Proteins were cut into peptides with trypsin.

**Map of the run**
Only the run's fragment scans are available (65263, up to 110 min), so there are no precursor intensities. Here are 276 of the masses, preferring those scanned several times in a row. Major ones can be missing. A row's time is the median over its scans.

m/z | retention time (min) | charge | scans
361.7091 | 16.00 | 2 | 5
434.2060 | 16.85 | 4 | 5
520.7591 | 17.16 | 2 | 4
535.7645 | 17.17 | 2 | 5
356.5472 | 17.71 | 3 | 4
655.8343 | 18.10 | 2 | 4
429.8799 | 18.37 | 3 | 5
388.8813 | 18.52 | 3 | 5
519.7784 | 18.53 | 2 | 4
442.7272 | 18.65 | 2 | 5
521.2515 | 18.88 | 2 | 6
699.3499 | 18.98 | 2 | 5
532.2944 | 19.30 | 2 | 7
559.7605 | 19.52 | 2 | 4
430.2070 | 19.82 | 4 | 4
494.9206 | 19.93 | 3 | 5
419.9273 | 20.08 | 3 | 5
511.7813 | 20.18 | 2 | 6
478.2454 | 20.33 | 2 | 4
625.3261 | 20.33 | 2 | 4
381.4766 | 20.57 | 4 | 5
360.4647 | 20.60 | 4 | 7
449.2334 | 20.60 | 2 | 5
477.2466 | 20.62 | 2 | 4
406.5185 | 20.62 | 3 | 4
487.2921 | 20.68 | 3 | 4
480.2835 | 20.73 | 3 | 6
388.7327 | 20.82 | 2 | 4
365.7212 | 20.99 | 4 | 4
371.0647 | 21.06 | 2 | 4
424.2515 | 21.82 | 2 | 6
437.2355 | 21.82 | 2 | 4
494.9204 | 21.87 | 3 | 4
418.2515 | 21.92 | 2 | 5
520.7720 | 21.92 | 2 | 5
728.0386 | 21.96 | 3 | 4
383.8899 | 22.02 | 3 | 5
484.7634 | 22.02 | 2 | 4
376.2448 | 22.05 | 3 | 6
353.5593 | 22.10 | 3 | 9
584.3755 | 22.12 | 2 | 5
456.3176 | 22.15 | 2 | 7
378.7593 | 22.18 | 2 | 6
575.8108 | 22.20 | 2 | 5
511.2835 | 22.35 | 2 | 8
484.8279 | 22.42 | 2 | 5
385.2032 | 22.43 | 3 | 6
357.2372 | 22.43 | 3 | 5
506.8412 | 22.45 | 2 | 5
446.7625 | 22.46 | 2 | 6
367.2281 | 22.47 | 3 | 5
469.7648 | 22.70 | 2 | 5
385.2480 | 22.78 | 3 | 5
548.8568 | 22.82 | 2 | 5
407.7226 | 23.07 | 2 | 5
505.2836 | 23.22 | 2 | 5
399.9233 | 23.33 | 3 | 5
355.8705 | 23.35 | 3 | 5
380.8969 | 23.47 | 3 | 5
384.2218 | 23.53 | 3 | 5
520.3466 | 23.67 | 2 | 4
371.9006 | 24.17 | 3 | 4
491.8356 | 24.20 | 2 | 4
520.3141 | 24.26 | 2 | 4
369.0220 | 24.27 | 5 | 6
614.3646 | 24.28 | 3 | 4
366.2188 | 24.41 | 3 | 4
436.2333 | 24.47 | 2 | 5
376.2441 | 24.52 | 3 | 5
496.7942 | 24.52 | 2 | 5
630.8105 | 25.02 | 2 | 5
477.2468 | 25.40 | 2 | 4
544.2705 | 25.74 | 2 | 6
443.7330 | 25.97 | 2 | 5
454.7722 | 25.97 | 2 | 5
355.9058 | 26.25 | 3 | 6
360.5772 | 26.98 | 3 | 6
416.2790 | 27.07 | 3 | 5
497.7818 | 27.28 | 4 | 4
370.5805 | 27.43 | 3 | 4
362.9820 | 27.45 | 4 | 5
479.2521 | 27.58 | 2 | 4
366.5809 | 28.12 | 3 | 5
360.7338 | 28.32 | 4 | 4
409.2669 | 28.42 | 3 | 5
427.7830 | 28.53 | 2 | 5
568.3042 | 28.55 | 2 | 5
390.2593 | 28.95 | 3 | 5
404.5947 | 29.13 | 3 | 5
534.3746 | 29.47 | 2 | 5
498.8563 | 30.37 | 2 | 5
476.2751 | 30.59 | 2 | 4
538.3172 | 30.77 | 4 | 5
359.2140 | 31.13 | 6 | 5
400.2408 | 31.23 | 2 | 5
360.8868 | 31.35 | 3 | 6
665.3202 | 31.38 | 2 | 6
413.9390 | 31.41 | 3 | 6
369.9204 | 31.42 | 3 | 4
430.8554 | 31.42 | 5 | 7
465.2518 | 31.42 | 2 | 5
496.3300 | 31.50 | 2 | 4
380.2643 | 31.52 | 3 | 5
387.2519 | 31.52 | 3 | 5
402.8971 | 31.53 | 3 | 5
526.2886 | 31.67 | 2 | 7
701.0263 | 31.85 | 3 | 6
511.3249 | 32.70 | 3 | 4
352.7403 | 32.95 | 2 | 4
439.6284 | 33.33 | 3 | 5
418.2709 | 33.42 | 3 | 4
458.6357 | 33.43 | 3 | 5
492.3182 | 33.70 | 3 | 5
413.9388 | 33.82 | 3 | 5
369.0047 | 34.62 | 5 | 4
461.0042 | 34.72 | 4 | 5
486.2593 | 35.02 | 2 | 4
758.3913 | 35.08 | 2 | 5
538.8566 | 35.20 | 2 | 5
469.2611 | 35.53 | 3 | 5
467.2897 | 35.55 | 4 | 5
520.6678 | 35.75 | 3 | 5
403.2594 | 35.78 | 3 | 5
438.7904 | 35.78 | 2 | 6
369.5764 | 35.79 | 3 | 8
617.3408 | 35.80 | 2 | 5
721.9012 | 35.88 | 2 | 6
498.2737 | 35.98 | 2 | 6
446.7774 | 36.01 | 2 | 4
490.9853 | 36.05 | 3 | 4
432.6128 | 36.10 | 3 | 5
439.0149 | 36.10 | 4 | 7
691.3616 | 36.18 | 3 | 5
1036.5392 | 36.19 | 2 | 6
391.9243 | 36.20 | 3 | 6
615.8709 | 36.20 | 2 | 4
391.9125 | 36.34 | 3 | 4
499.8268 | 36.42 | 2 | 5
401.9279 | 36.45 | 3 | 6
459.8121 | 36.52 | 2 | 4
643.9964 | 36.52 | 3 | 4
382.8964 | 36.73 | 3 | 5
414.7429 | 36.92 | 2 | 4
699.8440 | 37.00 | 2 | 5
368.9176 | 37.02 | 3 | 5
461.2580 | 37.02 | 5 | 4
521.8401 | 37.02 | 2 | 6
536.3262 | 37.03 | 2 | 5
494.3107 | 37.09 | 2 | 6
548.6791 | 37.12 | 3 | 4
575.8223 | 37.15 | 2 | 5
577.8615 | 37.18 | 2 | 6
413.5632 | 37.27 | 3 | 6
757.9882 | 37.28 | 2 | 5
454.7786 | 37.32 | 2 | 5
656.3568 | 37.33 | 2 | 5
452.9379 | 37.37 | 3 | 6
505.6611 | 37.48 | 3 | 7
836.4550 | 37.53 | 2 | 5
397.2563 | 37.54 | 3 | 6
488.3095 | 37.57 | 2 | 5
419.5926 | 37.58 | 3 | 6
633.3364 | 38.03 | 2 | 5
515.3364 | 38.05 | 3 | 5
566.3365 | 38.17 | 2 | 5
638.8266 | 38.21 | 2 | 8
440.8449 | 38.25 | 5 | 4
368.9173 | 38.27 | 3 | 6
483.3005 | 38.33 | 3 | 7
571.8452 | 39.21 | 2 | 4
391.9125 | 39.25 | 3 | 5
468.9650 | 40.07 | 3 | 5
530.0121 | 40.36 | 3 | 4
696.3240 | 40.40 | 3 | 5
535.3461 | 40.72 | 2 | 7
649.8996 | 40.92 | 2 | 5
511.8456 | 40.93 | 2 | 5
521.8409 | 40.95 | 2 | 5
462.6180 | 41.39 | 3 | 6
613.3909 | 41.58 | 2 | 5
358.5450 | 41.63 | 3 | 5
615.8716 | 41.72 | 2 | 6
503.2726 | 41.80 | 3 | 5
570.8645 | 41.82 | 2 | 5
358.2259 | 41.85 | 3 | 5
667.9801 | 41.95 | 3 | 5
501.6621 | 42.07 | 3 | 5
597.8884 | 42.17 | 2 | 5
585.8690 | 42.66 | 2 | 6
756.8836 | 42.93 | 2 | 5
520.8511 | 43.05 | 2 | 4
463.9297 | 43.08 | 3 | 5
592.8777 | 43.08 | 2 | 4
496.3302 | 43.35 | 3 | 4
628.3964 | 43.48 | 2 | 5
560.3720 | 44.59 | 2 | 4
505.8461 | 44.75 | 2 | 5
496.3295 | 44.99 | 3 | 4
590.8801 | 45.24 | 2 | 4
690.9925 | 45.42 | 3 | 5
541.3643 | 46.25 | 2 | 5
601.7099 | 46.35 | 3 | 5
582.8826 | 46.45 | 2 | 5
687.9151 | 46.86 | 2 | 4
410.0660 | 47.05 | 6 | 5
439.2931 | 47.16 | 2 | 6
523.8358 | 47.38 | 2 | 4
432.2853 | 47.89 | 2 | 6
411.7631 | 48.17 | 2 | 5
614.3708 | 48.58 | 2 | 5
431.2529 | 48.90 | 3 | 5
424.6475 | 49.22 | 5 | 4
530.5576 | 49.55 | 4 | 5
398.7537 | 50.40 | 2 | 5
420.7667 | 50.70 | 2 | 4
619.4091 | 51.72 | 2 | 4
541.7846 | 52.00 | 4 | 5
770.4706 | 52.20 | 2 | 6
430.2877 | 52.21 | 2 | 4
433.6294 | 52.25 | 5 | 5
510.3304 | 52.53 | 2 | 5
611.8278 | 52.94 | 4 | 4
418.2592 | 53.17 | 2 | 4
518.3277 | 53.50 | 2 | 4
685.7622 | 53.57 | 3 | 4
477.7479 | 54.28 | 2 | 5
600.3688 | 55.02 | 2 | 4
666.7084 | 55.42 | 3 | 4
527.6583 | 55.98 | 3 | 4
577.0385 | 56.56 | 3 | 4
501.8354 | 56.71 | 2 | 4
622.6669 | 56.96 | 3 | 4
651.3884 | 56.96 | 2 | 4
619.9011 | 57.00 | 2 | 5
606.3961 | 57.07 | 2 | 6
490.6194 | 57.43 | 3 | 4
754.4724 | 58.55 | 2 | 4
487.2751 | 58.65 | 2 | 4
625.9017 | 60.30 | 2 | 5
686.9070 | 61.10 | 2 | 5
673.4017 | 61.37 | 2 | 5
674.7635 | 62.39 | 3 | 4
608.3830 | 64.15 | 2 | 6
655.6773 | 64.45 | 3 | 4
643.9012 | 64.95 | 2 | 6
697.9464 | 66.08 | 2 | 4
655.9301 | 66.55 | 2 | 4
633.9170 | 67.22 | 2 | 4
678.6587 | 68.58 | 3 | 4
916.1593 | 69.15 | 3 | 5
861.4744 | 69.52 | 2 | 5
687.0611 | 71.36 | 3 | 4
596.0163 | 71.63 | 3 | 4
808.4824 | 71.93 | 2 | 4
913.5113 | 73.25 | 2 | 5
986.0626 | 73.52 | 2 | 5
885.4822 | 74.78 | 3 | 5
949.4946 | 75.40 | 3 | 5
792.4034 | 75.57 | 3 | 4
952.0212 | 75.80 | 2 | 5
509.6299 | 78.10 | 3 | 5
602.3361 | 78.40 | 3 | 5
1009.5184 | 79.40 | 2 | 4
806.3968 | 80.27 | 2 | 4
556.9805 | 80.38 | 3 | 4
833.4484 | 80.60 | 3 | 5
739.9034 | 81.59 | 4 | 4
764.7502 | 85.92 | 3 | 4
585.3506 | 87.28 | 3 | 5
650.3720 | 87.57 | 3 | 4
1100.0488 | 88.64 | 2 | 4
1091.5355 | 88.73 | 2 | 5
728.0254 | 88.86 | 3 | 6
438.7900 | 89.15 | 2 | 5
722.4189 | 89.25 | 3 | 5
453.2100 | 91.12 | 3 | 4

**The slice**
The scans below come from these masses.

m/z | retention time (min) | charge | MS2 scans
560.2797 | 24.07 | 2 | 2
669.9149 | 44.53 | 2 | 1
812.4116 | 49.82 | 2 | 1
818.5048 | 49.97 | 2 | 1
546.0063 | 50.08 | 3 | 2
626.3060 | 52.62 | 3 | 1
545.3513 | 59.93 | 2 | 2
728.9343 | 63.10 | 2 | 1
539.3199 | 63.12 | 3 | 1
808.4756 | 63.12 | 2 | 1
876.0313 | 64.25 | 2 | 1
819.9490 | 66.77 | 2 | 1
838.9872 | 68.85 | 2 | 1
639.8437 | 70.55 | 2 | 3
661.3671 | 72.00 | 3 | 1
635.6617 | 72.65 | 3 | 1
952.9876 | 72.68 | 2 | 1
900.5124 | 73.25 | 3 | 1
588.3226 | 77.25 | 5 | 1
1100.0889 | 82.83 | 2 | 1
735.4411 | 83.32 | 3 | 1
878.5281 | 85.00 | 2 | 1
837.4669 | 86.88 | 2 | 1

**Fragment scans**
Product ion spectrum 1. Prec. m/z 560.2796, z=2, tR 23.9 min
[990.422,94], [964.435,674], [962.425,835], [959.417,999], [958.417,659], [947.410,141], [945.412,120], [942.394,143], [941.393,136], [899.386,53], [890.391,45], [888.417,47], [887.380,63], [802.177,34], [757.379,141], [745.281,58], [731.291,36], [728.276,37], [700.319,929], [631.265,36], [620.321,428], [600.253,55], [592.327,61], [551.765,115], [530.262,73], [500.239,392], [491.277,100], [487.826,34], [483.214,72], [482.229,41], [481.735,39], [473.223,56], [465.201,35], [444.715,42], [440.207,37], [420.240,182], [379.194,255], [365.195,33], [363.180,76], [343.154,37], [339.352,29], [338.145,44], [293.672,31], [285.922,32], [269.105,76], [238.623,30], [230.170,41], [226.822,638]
Identified fragments: 363.180 is y3 | 500.239 is y4 | 700.319 is y6 | 420.240 is b1 | 491.277 is b2 | 620.321 is b3 | 757.379 is b4 | 379.194 is b4++ | 888.417 is b5 | 444.715 is b5++ | 473.223 is b6++ | 482.229 is y4-H2O | 483.214 is y4-NH3 | 592.327 is a3 | 551.765 is prec-NH3++ | 338.145 is int(AEH)
Ranking:
1. (+304.21)-DAEHMGR	0.99

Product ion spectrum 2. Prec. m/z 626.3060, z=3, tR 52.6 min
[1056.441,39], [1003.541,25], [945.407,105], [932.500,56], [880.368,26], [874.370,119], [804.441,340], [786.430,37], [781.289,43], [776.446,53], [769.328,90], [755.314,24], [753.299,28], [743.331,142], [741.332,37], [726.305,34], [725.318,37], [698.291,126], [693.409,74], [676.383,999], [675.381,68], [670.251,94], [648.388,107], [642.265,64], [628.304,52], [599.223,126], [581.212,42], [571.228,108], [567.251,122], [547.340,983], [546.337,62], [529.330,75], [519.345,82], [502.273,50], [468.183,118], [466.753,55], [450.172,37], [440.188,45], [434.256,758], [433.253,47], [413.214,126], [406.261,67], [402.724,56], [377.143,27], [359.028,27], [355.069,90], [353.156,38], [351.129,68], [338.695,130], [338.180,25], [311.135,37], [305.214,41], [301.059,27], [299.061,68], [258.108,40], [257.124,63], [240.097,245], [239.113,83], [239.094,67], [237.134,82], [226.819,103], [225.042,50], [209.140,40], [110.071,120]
Identified fragments: 413.214 is y4 | 628.304 is y6 | 743.331 is y7 | 874.370 is y8 | 945.407 is y9 | 434.256 is b1 | 547.340 is b2 | 676.383 is b3 | 804.441 is b4 | 932.500 is b5 | 1003.541 is b6 | 725.318 is y7-H2O | 726.305 is y7-NH3 | 1056.441 is y10-NH3 | 529.330 is b2-H2O | 786.430 is b4-H2O | 406.261 is a1 | 519.345 is a2 | 648.388 is a3 | 776.446 is a4 | 209.140 is int(HV-CO) | 237.134 is int(HV) | 239.113 is int(TH) | 240.097 is int(EQ-H2O) | 257.124 is int(QQ) | 258.108 is int(EQ) | 338.180 is int(THV) | 353.156 is int(NTH) | 468.183 is int(DNTH) | 110.071 is Imm-H | 305.214 is cleaved tag
Ranking:
1. (+304.21)-ELEQQAMDNTHVGT	0.99

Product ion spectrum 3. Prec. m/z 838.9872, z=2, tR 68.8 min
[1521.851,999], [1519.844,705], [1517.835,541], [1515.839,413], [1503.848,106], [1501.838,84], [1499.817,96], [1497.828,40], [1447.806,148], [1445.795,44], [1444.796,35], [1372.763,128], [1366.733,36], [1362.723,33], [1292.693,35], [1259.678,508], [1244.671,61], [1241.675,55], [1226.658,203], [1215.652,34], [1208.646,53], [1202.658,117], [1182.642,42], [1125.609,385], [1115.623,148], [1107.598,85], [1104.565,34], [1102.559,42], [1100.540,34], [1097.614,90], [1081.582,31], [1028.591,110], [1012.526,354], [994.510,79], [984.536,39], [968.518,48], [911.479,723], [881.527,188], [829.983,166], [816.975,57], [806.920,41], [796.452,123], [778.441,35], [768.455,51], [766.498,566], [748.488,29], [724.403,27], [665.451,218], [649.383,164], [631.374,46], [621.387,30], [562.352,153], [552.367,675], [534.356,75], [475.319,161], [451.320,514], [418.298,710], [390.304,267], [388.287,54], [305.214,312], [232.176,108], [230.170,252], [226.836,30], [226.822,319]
Identified fragments: 451.320 is y1 | 552.367 is y2 | 665.451 is y3 | 766.498 is y4 | 881.527 is y5 | 1028.591 is y6 | 1115.623 is y7 | 1202.658 is y8 | 1259.678 is y9 | 418.298 is b1 | 475.319 is b2 | 562.352 is b3 | 649.383 is b4 | 796.452 is b5 | 911.479 is b6 | 1012.526 is b7 | 1125.609 is b8 | 1226.658 is b9 | 748.488 is y4-H2O | 1097.614 is y7-H2O | 1241.675 is y9-H2O | 631.374 is b4-H2O | 778.441 is b5-H2O | 994.510 is b7-H2O | 1107.598 is b8-H2O | 1208.646 is b9-H2O | 390.304 is a1 | 534.356 is a3 | 621.387 is a4 | 768.455 is a5 | 984.536 is a7 | 829.983 is prec-H2O++ | 305.214 is cleaved tag
Ranking:
1. (+304.21)-IGSSFDTITK(+304.21)	0.99

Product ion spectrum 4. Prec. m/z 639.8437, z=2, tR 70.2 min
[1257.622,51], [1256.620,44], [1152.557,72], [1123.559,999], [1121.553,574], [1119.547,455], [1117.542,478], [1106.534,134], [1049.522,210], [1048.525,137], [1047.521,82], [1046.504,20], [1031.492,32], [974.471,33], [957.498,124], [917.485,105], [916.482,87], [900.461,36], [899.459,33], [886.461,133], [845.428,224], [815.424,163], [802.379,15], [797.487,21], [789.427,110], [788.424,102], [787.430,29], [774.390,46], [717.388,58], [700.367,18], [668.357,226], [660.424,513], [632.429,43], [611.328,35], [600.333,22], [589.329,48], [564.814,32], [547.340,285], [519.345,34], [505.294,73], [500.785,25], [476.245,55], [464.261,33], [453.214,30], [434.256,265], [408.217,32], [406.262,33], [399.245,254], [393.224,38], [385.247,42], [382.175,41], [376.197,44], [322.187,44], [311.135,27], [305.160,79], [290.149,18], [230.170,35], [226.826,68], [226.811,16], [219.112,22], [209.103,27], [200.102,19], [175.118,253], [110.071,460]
Identified fragments: 175.118 is y1 | 322.187 is y2 | 393.224 is y3 | 464.261 is y4 | 611.328 is y5 | 774.390 is y6 | 845.428 is y7 | 434.256 is b1 | 505.294 is b2 | 668.357 is b3 | 815.424 is b4 | 886.461 is b5 | 957.498 is b6 | 305.160 is y2-NH3 | 376.197 is y3-NH3 | 406.262 is a1 | 787.430 is a4 | 290.149 is int(FAA) | 382.175 is int(AYF) | 453.214 is int(AYFA)
Ranking:
1. (+304.21)-EAYFAAFR	0.99
Probably mixed in: (+304.21)-EILHAMQAQITAER, charge 3, m/z 639.02; its peaks: 476.245 is y4 | 547.340 is b2 | 589.329 is y5 | 660.424 is b3 | 717.388 is y6 | 788.424 is y7 | 797.487 is b4 | 916.482 is y8 | 1047.521 is y9

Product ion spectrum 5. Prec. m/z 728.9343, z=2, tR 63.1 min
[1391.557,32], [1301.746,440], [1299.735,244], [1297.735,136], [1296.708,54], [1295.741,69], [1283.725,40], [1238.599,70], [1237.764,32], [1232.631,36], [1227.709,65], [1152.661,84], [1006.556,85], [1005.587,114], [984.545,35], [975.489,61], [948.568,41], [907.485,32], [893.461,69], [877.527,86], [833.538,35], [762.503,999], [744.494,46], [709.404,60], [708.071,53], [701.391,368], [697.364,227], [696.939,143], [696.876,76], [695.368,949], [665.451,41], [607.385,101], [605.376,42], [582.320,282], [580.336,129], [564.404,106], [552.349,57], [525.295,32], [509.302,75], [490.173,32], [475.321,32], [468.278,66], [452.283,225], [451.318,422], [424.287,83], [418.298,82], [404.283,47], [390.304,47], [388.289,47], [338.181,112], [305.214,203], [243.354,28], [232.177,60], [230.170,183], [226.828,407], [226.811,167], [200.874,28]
Identified fragments: 451.318 is y1 | 564.404 is y2 | 665.451 is y3 | 762.503 is y4 | 877.527 is y5 | 948.568 is y6 | 1005.587 is y7 | 452.283 is b1 | 509.302 is b2 | 580.336 is b3 | 695.368 is b4 | 893.461 is b6 | 1006.556 is b7 | 744.494 is y4-H2O | 424.287 is a1 | 552.349 is a3 | 305.214 is cleaved tag
Ranking:
1. (+304.21)-FGADPTLK(+304.21)	0.99

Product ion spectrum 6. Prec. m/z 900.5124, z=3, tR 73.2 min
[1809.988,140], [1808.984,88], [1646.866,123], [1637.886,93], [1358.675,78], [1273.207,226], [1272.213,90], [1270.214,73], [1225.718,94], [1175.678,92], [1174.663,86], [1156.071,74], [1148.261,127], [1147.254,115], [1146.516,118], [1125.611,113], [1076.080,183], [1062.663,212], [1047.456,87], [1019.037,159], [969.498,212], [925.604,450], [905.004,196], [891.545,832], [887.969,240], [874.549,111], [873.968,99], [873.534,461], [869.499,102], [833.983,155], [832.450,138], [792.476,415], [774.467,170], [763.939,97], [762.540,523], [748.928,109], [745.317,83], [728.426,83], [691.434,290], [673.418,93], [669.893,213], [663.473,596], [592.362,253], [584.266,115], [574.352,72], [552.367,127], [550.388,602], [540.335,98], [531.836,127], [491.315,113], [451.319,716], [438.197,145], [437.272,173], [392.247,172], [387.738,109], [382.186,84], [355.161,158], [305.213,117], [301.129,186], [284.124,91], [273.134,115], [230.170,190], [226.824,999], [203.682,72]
Identified fragments: 451.319 is y1 | 550.388 is y2 | 663.473 is y3 | 762.540 is y4 | 925.604 is y5 | 1062.663 is y6 | 531.836 is y6++ | 1225.718 is y7 | 1808.984 is y13 | 905.004 is y13++ | 392.247 is b1 | 491.315 is b2 | 592.362 is b3 | 691.434 is b4 | 792.476 is b5 | 891.545 is b6 | 1174.663 is b9 | 887.969 is b14++ | 969.498 is b15++ | 1019.037 is b16++ | 574.352 is b3-H2O | 673.418 is b4-H2O | 774.467 is b5-H2O | 873.534 is b6-H2O | 273.134 is int(YH-CO) | 284.124 is int(PAD) | 301.129 is int(YH) | 355.161 is int(PADA) | 584.266 is int(PADATQ) | 305.213 is cleaved tag | 1809.988 is y13 isotope
Ranking:
1. (+304.21)-SVTVTVPADATQYHYVIVK(+304.21)	0.99

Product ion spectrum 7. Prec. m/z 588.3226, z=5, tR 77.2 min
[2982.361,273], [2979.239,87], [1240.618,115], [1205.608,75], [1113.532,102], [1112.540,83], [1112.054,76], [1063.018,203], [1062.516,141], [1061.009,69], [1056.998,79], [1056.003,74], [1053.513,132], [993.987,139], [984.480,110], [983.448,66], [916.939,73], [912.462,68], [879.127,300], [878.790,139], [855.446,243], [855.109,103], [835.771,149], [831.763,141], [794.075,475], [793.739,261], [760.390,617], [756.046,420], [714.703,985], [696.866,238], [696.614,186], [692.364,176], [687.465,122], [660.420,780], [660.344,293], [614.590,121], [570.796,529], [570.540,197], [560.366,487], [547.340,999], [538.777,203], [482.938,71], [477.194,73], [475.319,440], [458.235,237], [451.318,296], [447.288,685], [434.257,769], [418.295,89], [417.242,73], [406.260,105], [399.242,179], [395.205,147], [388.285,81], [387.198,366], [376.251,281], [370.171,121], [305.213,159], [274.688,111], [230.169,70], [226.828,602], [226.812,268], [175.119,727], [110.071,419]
Identified fragments: none
Ranking: not identified

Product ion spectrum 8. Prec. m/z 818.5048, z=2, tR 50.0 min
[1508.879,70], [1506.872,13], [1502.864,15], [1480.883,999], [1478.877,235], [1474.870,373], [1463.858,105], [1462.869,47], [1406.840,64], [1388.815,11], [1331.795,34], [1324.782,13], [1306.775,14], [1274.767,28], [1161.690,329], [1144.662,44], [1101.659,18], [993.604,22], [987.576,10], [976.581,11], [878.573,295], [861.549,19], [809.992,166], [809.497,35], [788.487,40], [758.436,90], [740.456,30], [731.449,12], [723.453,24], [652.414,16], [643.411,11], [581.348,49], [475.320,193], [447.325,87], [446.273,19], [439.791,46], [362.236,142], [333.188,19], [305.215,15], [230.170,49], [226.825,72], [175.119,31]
Identified fragments: 175.119 is y1 | 333.188 is y3 | 446.273 is y4 | 878.573 is y5 | 439.791 is y5++ | 993.604 is y6 | 1161.690 is y8 | 581.348 is y8++ | 1274.767 is y9 | 362.236 is b1 | 475.320 is b2 | 643.411 is b4 | 758.436 is b5 | 652.414 is b7++ | 731.449 is b9++ | 861.549 is y5-NH3 | 976.581 is y6-NH3 | 1144.662 is y8-NH3 | 447.325 is a2 | 809.497 is prec-H2O++ | 809.992 is prec-NH3++ | 305.215 is cleaved tag
Ranking:
1. (+304.21)-GIPADK(+304.21)ISAR	0.99

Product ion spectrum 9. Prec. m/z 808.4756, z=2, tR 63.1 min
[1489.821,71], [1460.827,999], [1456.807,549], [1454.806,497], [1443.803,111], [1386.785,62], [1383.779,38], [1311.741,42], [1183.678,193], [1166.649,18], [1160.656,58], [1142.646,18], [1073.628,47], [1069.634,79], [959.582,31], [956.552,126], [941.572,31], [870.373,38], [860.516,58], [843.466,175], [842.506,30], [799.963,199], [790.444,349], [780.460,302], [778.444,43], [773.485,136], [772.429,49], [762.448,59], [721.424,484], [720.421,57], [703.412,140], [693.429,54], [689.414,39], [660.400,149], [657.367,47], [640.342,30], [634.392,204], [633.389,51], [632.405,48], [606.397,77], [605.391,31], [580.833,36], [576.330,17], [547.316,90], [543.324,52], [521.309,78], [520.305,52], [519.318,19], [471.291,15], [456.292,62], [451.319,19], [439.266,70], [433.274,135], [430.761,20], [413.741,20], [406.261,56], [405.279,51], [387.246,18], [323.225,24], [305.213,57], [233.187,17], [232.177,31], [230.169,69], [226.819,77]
Identified fragments: 456.292 is y4 | 543.324 is y5 | 657.367 is y6 | 843.466 is y8 | 956.552 is y9 | 1069.634 is y10 | 1183.678 is y11 | 433.274 is b1 | 547.316 is b2 | 660.400 is b3 | 773.485 is b4 | 860.516 is b5 | 959.582 is b6 | 1073.628 is b7 | 1160.656 is b8 | 439.266 is y4-NH3 | 640.342 is y6-NH3 | 1166.649 is y11-NH3 | 842.506 is b5-H2O | 941.572 is b6-H2O | 1142.646 is b8-H2O | 405.279 is a1 | 519.318 is a2 | 632.405 is a3 | 799.963 is prec-NH3++ | 305.213 is cleaved tag
Ranking:
1. (+304.21)-QNLISVNSPIAR	0.99

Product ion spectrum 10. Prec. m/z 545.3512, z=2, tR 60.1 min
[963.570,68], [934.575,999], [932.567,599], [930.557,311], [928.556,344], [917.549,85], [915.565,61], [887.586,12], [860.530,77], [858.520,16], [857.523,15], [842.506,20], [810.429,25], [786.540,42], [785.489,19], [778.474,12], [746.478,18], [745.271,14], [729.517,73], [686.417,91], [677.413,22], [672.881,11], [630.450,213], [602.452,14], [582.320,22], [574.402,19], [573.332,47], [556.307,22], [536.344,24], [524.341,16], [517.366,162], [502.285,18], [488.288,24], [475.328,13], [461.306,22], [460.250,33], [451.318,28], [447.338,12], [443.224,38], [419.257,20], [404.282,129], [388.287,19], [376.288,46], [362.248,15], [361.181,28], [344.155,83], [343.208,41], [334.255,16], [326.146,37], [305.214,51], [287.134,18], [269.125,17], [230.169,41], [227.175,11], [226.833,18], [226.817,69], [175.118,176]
Identified fragments: 175.118 is y1 | 361.181 is y3 | 460.250 is y4 | 573.332 is y5 | 686.417 is y6 | 404.282 is b1 | 517.366 is b2 | 630.450 is b3 | 729.517 is b4 | 786.540 is b5 | 287.134 is y2-NH3 | 344.155 is y3-NH3 | 443.224 is y4-NH3 | 556.307 is y5-NH3 | 376.288 is a1 | 602.452 is a3 | 536.344 is prec-H2O++ | 305.214 is cleaved tag
Ranking:
1. (+304.21)-VILVGER	0.99

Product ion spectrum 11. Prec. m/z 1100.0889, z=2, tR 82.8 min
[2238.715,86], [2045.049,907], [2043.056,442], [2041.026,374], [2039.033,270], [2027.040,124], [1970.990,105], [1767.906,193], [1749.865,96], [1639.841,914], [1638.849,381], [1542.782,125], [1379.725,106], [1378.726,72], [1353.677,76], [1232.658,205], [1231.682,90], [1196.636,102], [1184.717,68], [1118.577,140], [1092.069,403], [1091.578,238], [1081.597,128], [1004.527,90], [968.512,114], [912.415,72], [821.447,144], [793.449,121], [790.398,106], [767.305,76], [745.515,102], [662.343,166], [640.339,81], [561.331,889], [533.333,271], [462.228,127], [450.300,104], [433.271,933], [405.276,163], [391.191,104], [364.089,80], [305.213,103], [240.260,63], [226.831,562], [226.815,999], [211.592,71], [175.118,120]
Identified fragments: 175.118 is y1 | 391.191 is y3 | 462.228 is y4 | 662.343 is y6 | 790.398 is y7 | 1004.527 is y9 | 1118.577 is y10 | 1378.726 is y12 | 433.271 is b1 | 561.331 is b2 | 821.447 is b4 | 968.512 is b5 | 1081.597 is b6 | 1749.865 is y15-NH3 | 405.276 is a1 | 533.333 is a2 | 793.449 is a4 | 1091.578 is prec-NH3++ | 305.213 is cleaved tag | 1379.725 is y12 isotope
Ranking:
1. (+304.21)-QQPYFLNTLQTVASER	0.99

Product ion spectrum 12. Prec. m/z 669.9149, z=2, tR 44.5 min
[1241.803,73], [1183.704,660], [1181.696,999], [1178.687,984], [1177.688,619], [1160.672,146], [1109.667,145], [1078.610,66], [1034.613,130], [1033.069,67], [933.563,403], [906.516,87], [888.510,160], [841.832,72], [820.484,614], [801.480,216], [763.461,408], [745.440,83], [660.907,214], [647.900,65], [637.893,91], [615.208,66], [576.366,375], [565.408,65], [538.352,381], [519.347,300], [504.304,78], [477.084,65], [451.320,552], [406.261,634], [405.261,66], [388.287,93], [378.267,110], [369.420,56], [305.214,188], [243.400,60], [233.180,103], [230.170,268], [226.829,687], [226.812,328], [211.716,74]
Identified fragments: 451.320 is y1 | 538.352 is y2 | 763.461 is y4 | 820.484 is y5 | 933.563 is y6 | 406.261 is b1 | 519.347 is b2 | 576.366 is b3 | 801.480 is b5 | 888.510 is b6 | 378.267 is a1 | 660.907 is prec-H2O++ | 305.214 is cleaved tag
Ranking:
1. (+304.21)-TLGPQSK(+304.21)	0.98

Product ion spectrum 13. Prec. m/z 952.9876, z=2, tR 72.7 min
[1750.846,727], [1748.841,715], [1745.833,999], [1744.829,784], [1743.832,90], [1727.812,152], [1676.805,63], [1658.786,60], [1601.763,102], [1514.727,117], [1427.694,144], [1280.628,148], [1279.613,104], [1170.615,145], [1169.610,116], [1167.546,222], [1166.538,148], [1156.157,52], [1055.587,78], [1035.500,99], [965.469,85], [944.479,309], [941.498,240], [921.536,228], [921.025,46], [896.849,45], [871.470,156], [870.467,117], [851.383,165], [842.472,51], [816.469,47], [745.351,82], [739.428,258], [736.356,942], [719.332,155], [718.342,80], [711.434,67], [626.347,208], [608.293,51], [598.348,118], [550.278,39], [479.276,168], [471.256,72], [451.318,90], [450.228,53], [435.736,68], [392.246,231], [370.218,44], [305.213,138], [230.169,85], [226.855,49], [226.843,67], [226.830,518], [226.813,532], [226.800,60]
Identified fragments: 450.228 is y4 | 608.293 is y6 | 736.356 is y7 | 851.383 is y8 | 1035.500 is y10 | 1166.538 is y11 | 1279.613 is y12 | 392.246 is b1 | 479.276 is b2 | 626.347 is b3 | 739.428 is b4 | 870.467 is b5 | 941.498 is b6 | 1169.610 is b8 | 718.342 is y7-H2O | 719.332 is y7-NH3 | 1280.628 is b9-NH3 | 598.348 is a3 | 711.434 is a4 | 842.472 is a5 | 944.479 is prec-NH3++ | 305.213 is cleaved tag | 1170.615 is b8 isotope
Ranking:
1. (+304.21)-SSFIMAIDQGTTSSR	0.99

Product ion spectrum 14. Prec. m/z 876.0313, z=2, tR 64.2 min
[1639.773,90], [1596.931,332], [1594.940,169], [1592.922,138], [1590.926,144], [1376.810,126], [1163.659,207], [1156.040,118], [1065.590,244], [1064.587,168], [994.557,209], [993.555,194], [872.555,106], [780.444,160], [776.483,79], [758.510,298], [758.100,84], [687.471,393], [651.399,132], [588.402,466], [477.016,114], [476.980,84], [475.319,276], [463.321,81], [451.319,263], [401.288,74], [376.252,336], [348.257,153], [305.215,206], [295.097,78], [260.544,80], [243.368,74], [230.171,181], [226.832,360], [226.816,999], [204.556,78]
Identified fragments: 451.319 is y1 | 651.399 is y3 | 780.444 is y4 | 993.555 is y7 | 1064.587 is y8 | 1163.659 is y9 | 376.252 is b1 | 475.319 is b2 | 588.402 is b3 | 687.471 is b4 | 758.510 is b5 | 872.555 is b7 | 348.257 is a1 | 305.215 is cleaved tag | 994.557 is y7 isotope
Ranking:
1. (+304.21)-AVLVAGGVEAEK(+304.21)	0.99

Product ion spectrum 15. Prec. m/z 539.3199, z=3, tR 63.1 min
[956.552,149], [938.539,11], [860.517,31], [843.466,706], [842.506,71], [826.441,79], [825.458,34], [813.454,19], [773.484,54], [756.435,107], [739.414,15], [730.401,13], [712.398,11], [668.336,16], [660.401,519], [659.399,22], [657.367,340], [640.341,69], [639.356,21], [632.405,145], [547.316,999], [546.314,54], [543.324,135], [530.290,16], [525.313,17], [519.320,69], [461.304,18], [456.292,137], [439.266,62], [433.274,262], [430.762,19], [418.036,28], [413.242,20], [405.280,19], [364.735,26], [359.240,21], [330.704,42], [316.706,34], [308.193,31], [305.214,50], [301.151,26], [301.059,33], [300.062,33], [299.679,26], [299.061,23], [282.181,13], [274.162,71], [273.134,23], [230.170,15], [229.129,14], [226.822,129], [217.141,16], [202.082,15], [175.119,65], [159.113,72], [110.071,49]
Same neutral mass as scan 9, in a different charge state and at about the same time. Recurring here: scan 9's b3, b4, b5, y4, y5, y6, y8 and y9.
Identified fragments: 175.119 is y1 | 359.240 is y3 | 456.292 is y4 | 543.324 is y5 | 657.367 is y6 | 756.435 is y7 | 843.466 is y8 | 956.552 is y9 | 433.274 is b1 | 547.316 is b2 | 660.401 is b3 | 773.484 is b4 | 860.517 is b5 | 229.129 is y2-NH3 | 439.266 is y4-NH3 | 525.313 is y5-H2O | 639.356 is y6-H2O | 640.341 is y6-NH3 | 739.414 is y7-NH3 | 825.458 is y8-H2O | 826.441 is y8-NH3 | 938.539 is y9-H2O | 530.290 is b2-NH3 | 842.506 is b5-H2O | 405.280 is a1 | 519.320 is a2 | 632.405 is a3 | 202.082 is int(NS) | 282.181 is int(PIA) | 301.151 is int(SVN) | 305.214 is cleaved tag
Ranking:
1. (+304.21)-QNLISVNSPIAR	0.99

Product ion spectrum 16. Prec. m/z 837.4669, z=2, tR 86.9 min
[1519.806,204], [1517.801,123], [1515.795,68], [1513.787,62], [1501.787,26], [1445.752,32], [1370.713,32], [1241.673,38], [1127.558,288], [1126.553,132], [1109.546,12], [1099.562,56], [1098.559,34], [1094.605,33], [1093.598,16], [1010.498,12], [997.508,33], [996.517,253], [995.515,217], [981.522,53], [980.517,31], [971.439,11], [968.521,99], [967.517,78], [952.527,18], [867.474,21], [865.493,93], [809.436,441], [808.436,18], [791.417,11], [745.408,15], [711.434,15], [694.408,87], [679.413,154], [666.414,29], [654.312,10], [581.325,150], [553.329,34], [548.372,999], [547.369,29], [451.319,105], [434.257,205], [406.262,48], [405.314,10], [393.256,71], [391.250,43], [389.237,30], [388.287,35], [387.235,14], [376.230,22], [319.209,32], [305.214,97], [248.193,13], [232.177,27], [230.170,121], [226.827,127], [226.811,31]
Identified fragments: 451.319 is y1 | 548.372 is y2 | 679.413 is y3 | 865.493 is y4 | 980.517 is y5 | 1093.598 is y6 | 434.257 is b1 | 581.325 is b2 | 694.408 is b3 | 809.436 is b4 | 995.515 is b5 | 1126.553 is b6 | 791.417 is b4-H2O | 406.262 is a1 | 553.329 is a2 | 666.414 is a3 | 967.517 is a5 | 1098.559 is a6 | 305.214 is cleaved tag | 996.517 is b5 isotope
Ranking:
1. (+304.21)-EFLDWMPK(+304.21)	0.99

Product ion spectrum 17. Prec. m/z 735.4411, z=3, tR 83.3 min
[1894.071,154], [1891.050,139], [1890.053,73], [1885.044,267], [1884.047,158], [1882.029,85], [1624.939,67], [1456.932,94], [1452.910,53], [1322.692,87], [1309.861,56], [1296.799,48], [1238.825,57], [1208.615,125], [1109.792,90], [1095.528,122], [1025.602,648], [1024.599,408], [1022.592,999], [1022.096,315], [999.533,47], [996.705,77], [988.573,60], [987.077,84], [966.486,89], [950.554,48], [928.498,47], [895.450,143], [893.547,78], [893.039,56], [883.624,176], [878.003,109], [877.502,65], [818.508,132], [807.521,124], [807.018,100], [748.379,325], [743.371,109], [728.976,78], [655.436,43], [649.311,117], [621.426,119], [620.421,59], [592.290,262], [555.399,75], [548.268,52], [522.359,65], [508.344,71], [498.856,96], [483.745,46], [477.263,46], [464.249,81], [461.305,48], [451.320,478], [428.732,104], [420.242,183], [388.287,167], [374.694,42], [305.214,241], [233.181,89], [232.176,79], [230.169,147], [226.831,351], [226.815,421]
Identified fragments: 451.320 is y1 | 883.624 is y2 | 996.705 is y3 | 498.856 is y3++ | 1109.792 is y4 | 555.399 is y4++ | 1238.825 is y5 | 1309.861 is y6 | 655.436 is y6++ | 1456.932 is y7 | 728.976 is y7++ | 807.018 is y9++ | 893.039 is y11++ | 420.242 is b1 | 477.263 is b2 | 592.290 is b3 | 649.311 is b4 | 748.379 is b5 | 895.450 is b6 | 966.486 is b7 | 1095.528 is b8 | 1208.615 is b9 | 877.502 is b11++ | 305.214 is cleaved tag | 807.521 is y9++ isotope | 878.003 is b11++ isotope | 893.547 is y11++ isotope
Ranking:
1. (+304.21)-DGDGVFAELLK(+304.21)K(+304.21)	0.99

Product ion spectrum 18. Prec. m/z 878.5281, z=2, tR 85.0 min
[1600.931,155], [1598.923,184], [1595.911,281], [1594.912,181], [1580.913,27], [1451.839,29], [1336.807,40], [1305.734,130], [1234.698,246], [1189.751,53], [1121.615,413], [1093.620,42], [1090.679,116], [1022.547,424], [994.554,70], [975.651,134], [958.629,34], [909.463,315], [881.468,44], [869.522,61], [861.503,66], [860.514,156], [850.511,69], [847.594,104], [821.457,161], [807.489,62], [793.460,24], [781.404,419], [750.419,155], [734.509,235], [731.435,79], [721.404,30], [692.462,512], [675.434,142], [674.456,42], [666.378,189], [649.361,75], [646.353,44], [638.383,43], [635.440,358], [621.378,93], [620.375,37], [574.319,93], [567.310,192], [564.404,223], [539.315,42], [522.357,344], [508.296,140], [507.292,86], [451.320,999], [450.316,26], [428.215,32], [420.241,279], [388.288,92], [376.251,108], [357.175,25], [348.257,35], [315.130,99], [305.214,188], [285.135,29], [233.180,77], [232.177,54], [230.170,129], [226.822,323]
Identified fragments: 451.320 is y1 | 522.357 is y2 | 635.440 is y3 | 734.509 is y4 | 847.594 is y5 | 975.651 is y6 | 1090.679 is y7 | 1189.751 is y8 | 1336.807 is y9 | 420.241 is b1 | 567.310 is b2 | 666.378 is b3 | 781.404 is b4 | 909.463 is b5 | 1022.547 is b6 | 1121.615 is b7 | 1234.698 is b8 | 1305.734 is b9 | 958.629 is y6-NH3 | 539.315 is a2 | 638.383 is a3 | 881.468 is a5 | 994.554 is a6 | 1093.620 is a7 | 869.522 is prec-H2O++ | 357.175 is int(DQL) | 305.214 is cleaved tag
Ranking:
1. (+304.21)-DFVDQLVLAK(+304.21)	0.99

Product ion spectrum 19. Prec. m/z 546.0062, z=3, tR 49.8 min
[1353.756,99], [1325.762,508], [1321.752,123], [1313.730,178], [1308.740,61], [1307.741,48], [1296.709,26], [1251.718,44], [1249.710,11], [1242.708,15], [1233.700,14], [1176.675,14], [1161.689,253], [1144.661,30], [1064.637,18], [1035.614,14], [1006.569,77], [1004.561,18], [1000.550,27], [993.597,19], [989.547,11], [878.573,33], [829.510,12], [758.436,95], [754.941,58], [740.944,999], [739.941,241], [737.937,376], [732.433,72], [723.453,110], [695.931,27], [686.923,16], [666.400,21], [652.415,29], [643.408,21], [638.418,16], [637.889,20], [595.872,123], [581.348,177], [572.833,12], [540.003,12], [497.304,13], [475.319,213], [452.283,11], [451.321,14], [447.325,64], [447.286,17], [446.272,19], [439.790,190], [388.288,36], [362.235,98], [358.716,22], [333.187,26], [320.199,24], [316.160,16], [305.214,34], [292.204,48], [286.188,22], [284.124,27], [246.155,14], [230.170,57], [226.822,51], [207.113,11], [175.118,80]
The same neutral mass as scan 8, at another charge and at about the same time. Shared peaks include that scan's y1, y3, y4, y5, y5++, y6, y8 and y8++.
Identified fragments: 175.118 is y1 | 246.155 is y2 | 333.187 is y3 | 446.272 is y4 | 878.573 is y5 | 439.790 is y5++ | 993.597 is y6 | 497.304 is y6++ | 1064.637 is y7 | 1161.689 is y8 | 581.348 is y8++ | 637.889 is y9++ | 362.235 is b1 | 475.319 is b2 | 643.408 is b4 | 758.436 is b5 | 595.872 is b6++ | 652.415 is b7++ | 695.931 is b8++ | 316.160 is y3-NH3 | 1144.661 is y8-NH3 | 572.833 is y8-NH3++ | 686.923 is b8-H2O++ | 447.325 is a2 | 540.003 is prec-H2O+++ | 284.124 is int(PAD) | 829.510 is int(PADK(+304.21)I) | 305.214 is cleaved tag
Ranking:
1. (+304.21)-GIPADK(+304.21)ISAR	0.99

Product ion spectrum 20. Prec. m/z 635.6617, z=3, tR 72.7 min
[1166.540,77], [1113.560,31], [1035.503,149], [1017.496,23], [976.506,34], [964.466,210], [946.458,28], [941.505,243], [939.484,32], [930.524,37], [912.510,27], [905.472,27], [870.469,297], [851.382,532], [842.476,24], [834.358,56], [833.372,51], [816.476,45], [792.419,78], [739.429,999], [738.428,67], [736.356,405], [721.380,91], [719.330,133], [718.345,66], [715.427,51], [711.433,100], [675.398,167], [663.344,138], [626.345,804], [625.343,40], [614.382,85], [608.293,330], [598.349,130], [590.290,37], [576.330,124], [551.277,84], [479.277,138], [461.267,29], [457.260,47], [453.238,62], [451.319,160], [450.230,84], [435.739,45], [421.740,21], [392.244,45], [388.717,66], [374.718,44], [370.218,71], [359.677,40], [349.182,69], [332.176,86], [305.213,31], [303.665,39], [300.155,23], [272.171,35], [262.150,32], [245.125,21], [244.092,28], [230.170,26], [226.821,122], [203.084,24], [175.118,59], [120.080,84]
Same neutral mass as scan 13, in a different charge state and at about the same time. The peaks in common include scan 13's b5, b6, y4, y6, y7, y8, y10 and y11.
Identified fragments: 175.118 is y1 | 262.150 is y2 | 349.182 is y3 | 450.230 is y4 | 551.277 is y5 | 608.293 is y6 | 736.356 is y7 | 851.382 is y8 | 964.466 is y9 | 1035.503 is y10 | 1166.540 is y11 | 392.244 is b1 | 479.277 is b2 | 626.345 is b3 | 739.429 is b4 | 870.469 is b5 | 941.505 is b6 | 245.125 is y2-NH3 | 590.290 is y6-H2O | 718.345 is y7-H2O | 719.330 is y7-NH3 | 359.677 is y7-H2O++ | 833.372 is y8-H2O | 834.358 is y8-NH3 | 946.458 is y9-H2O | 1017.496 is y10-H2O | 461.267 is b2-H2O | 598.349 is a3 | 711.433 is a4 | 842.476 is a5 | 203.084 is int(MA) | 244.092 is int(DQ) | 300.155 is int(AID) | 120.080 is Imm-F | 305.213 is cleaved tag
Ranking:
1. (+304.21)-SSFIMAIDQGTTSSR	0.99

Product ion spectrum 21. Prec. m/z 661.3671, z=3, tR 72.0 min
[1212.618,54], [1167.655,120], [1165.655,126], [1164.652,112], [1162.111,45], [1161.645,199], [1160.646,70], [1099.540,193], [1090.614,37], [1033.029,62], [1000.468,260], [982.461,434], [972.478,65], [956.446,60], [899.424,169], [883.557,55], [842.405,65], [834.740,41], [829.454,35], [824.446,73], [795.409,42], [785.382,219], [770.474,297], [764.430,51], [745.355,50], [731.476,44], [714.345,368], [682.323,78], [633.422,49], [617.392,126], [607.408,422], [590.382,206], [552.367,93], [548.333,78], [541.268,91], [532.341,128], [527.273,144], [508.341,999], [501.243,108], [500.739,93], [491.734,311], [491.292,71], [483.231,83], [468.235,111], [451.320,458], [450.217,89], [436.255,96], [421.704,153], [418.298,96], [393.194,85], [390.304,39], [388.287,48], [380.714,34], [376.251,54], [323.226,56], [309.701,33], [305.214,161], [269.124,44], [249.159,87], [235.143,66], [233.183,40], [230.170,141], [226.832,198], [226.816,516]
Identified fragments: 451.320 is y1 | 508.341 is y2 | 607.408 is y3 | 770.474 is y4 | 883.557 is y5 | 436.255 is b1 | 714.345 is b3 | 785.382 is b4 | 842.405 is b5 | 899.424 is b6 | 1000.468 is b7 | 1099.540 is b8 | 1212.618 is b9 | 590.382 is y3-NH3 | 982.461 is b7-H2O | 972.478 is a7 | 305.214 is cleaved tag
Ranking:
1. (+304.21)-MYDAGGTVIYVGK(+304.21)	0.99

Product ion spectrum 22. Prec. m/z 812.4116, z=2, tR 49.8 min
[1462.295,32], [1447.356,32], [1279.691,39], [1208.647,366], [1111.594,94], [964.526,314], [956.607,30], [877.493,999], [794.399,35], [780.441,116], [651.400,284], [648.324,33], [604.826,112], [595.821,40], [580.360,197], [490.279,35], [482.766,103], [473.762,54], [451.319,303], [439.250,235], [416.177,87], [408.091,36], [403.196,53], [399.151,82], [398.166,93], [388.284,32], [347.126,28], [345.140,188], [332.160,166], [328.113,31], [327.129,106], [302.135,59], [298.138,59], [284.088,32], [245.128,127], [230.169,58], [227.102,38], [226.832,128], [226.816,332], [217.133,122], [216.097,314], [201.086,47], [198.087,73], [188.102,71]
Identified fragments: 451.319 is y1 | 580.360 is y2 | 651.400 is y3 | 780.441 is y4 | 877.493 is y5 | 964.526 is y6 | 482.766 is y6++ | 1111.594 is y7 | 1208.647 is y8 | 604.826 is y8++ | 1279.691 is y9 | 216.097 is b2 | 345.140 is b3 | 416.177 is b4 | 473.762 is y6-H2O++ | 595.821 is y8-H2O++ | 198.087 is b2-H2O | 327.129 is b3-H2O | 328.113 is b3-NH3 | 398.166 is b4-H2O | 399.151 is b4-NH3 | 188.102 is a2 | 201.086 is int(EA) | 217.133 is int(PF-CO) | 227.102 is int(PE) | 245.128 is int(PF) | 298.138 is int(EAP) | 302.135 is int(TEA) | 332.160 is int(PFS) | 403.196 is int(APFS)
Ranking:
1. NTEAPFSPEAEK(+304.21)	0.99

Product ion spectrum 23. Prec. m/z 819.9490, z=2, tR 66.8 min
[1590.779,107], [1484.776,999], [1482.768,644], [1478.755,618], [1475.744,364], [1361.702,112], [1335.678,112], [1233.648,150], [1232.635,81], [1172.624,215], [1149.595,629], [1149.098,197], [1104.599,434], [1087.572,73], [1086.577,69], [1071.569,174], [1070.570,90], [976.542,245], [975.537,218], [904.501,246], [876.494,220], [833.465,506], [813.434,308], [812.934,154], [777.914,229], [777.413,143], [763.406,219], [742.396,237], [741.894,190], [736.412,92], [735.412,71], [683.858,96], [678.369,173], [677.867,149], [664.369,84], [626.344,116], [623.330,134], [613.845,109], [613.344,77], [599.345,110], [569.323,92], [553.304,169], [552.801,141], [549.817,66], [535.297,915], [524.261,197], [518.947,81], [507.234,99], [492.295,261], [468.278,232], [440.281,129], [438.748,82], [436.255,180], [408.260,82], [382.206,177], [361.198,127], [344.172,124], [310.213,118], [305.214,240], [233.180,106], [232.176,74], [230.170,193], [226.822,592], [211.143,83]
Identified fragments: 535.297 is y4 | 382.206 is y6++ | 1070.570 is y9 | 468.278 is b1 | 569.323 is b2 | 626.344 is b3 | 763.406 is b4 | 876.494 is b5 | 438.748 is b5++ | 1104.599 is b7 | 552.801 is b7++ | 1086.577 is b7-H2O | 1233.648 is b8-H2O | 440.281 is a1 | 735.412 is a4 | 305.214 is cleaved tag | 553.304 is b7++ isotope | 1087.572 is b7-H2O isotope
Ranking:
1. (+304.21)-YTGHLIDFNVR	0.99

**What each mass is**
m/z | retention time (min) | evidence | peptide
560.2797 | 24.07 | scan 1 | (+304.21)-DAEHMGR
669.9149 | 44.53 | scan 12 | (+304.21)-TLGPQSK(+304.21)
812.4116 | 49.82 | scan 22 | NTEAPFSPEAEK(+304.21)
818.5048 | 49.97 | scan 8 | (+304.21)-GIPADK(+304.21)ISAR
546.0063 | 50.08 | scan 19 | (+304.21)-GIPADK(+304.21)ISAR
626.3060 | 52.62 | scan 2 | (+304.21)-ELEQQAMDNTHVGT
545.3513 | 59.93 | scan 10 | (+304.21)-VILVGER
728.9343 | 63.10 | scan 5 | (+304.21)-FGADPTLK(+304.21)
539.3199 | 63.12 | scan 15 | (+304.21)-QNLISVNSPIAR
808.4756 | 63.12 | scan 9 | (+304.21)-QNLISVNSPIAR
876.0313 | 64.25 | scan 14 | (+304.21)-AVLVAGGVEAEK(+304.21)
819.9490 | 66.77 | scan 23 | (+304.21)-YTGHLIDFNVR
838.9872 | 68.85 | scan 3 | (+304.21)-IGSSFDTITK(+304.21)
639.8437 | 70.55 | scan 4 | (+304.21)-EAYFAAFR
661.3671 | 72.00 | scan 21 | (+304.21)-MYDAGGTVIYVGK(+304.21)
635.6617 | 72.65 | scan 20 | (+304.21)-SSFIMAIDQGTTSSR
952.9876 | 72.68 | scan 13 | (+304.21)-SSFIMAIDQGTTSSR
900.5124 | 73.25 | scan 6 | (+304.21)-SVTVTVPADATQYHYVIVK(+304.21)
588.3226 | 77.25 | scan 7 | unassigned
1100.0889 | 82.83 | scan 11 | (+304.21)-QQPYFLNTLQTVASER
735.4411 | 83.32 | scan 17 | (+304.21)-DGDGVFAELLK(+304.21)K(+304.21)
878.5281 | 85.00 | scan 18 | (+304.21)-DFVDQLVLAK(+304.21)
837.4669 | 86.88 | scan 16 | (+304.21)-EFLDWMPK(+304.21)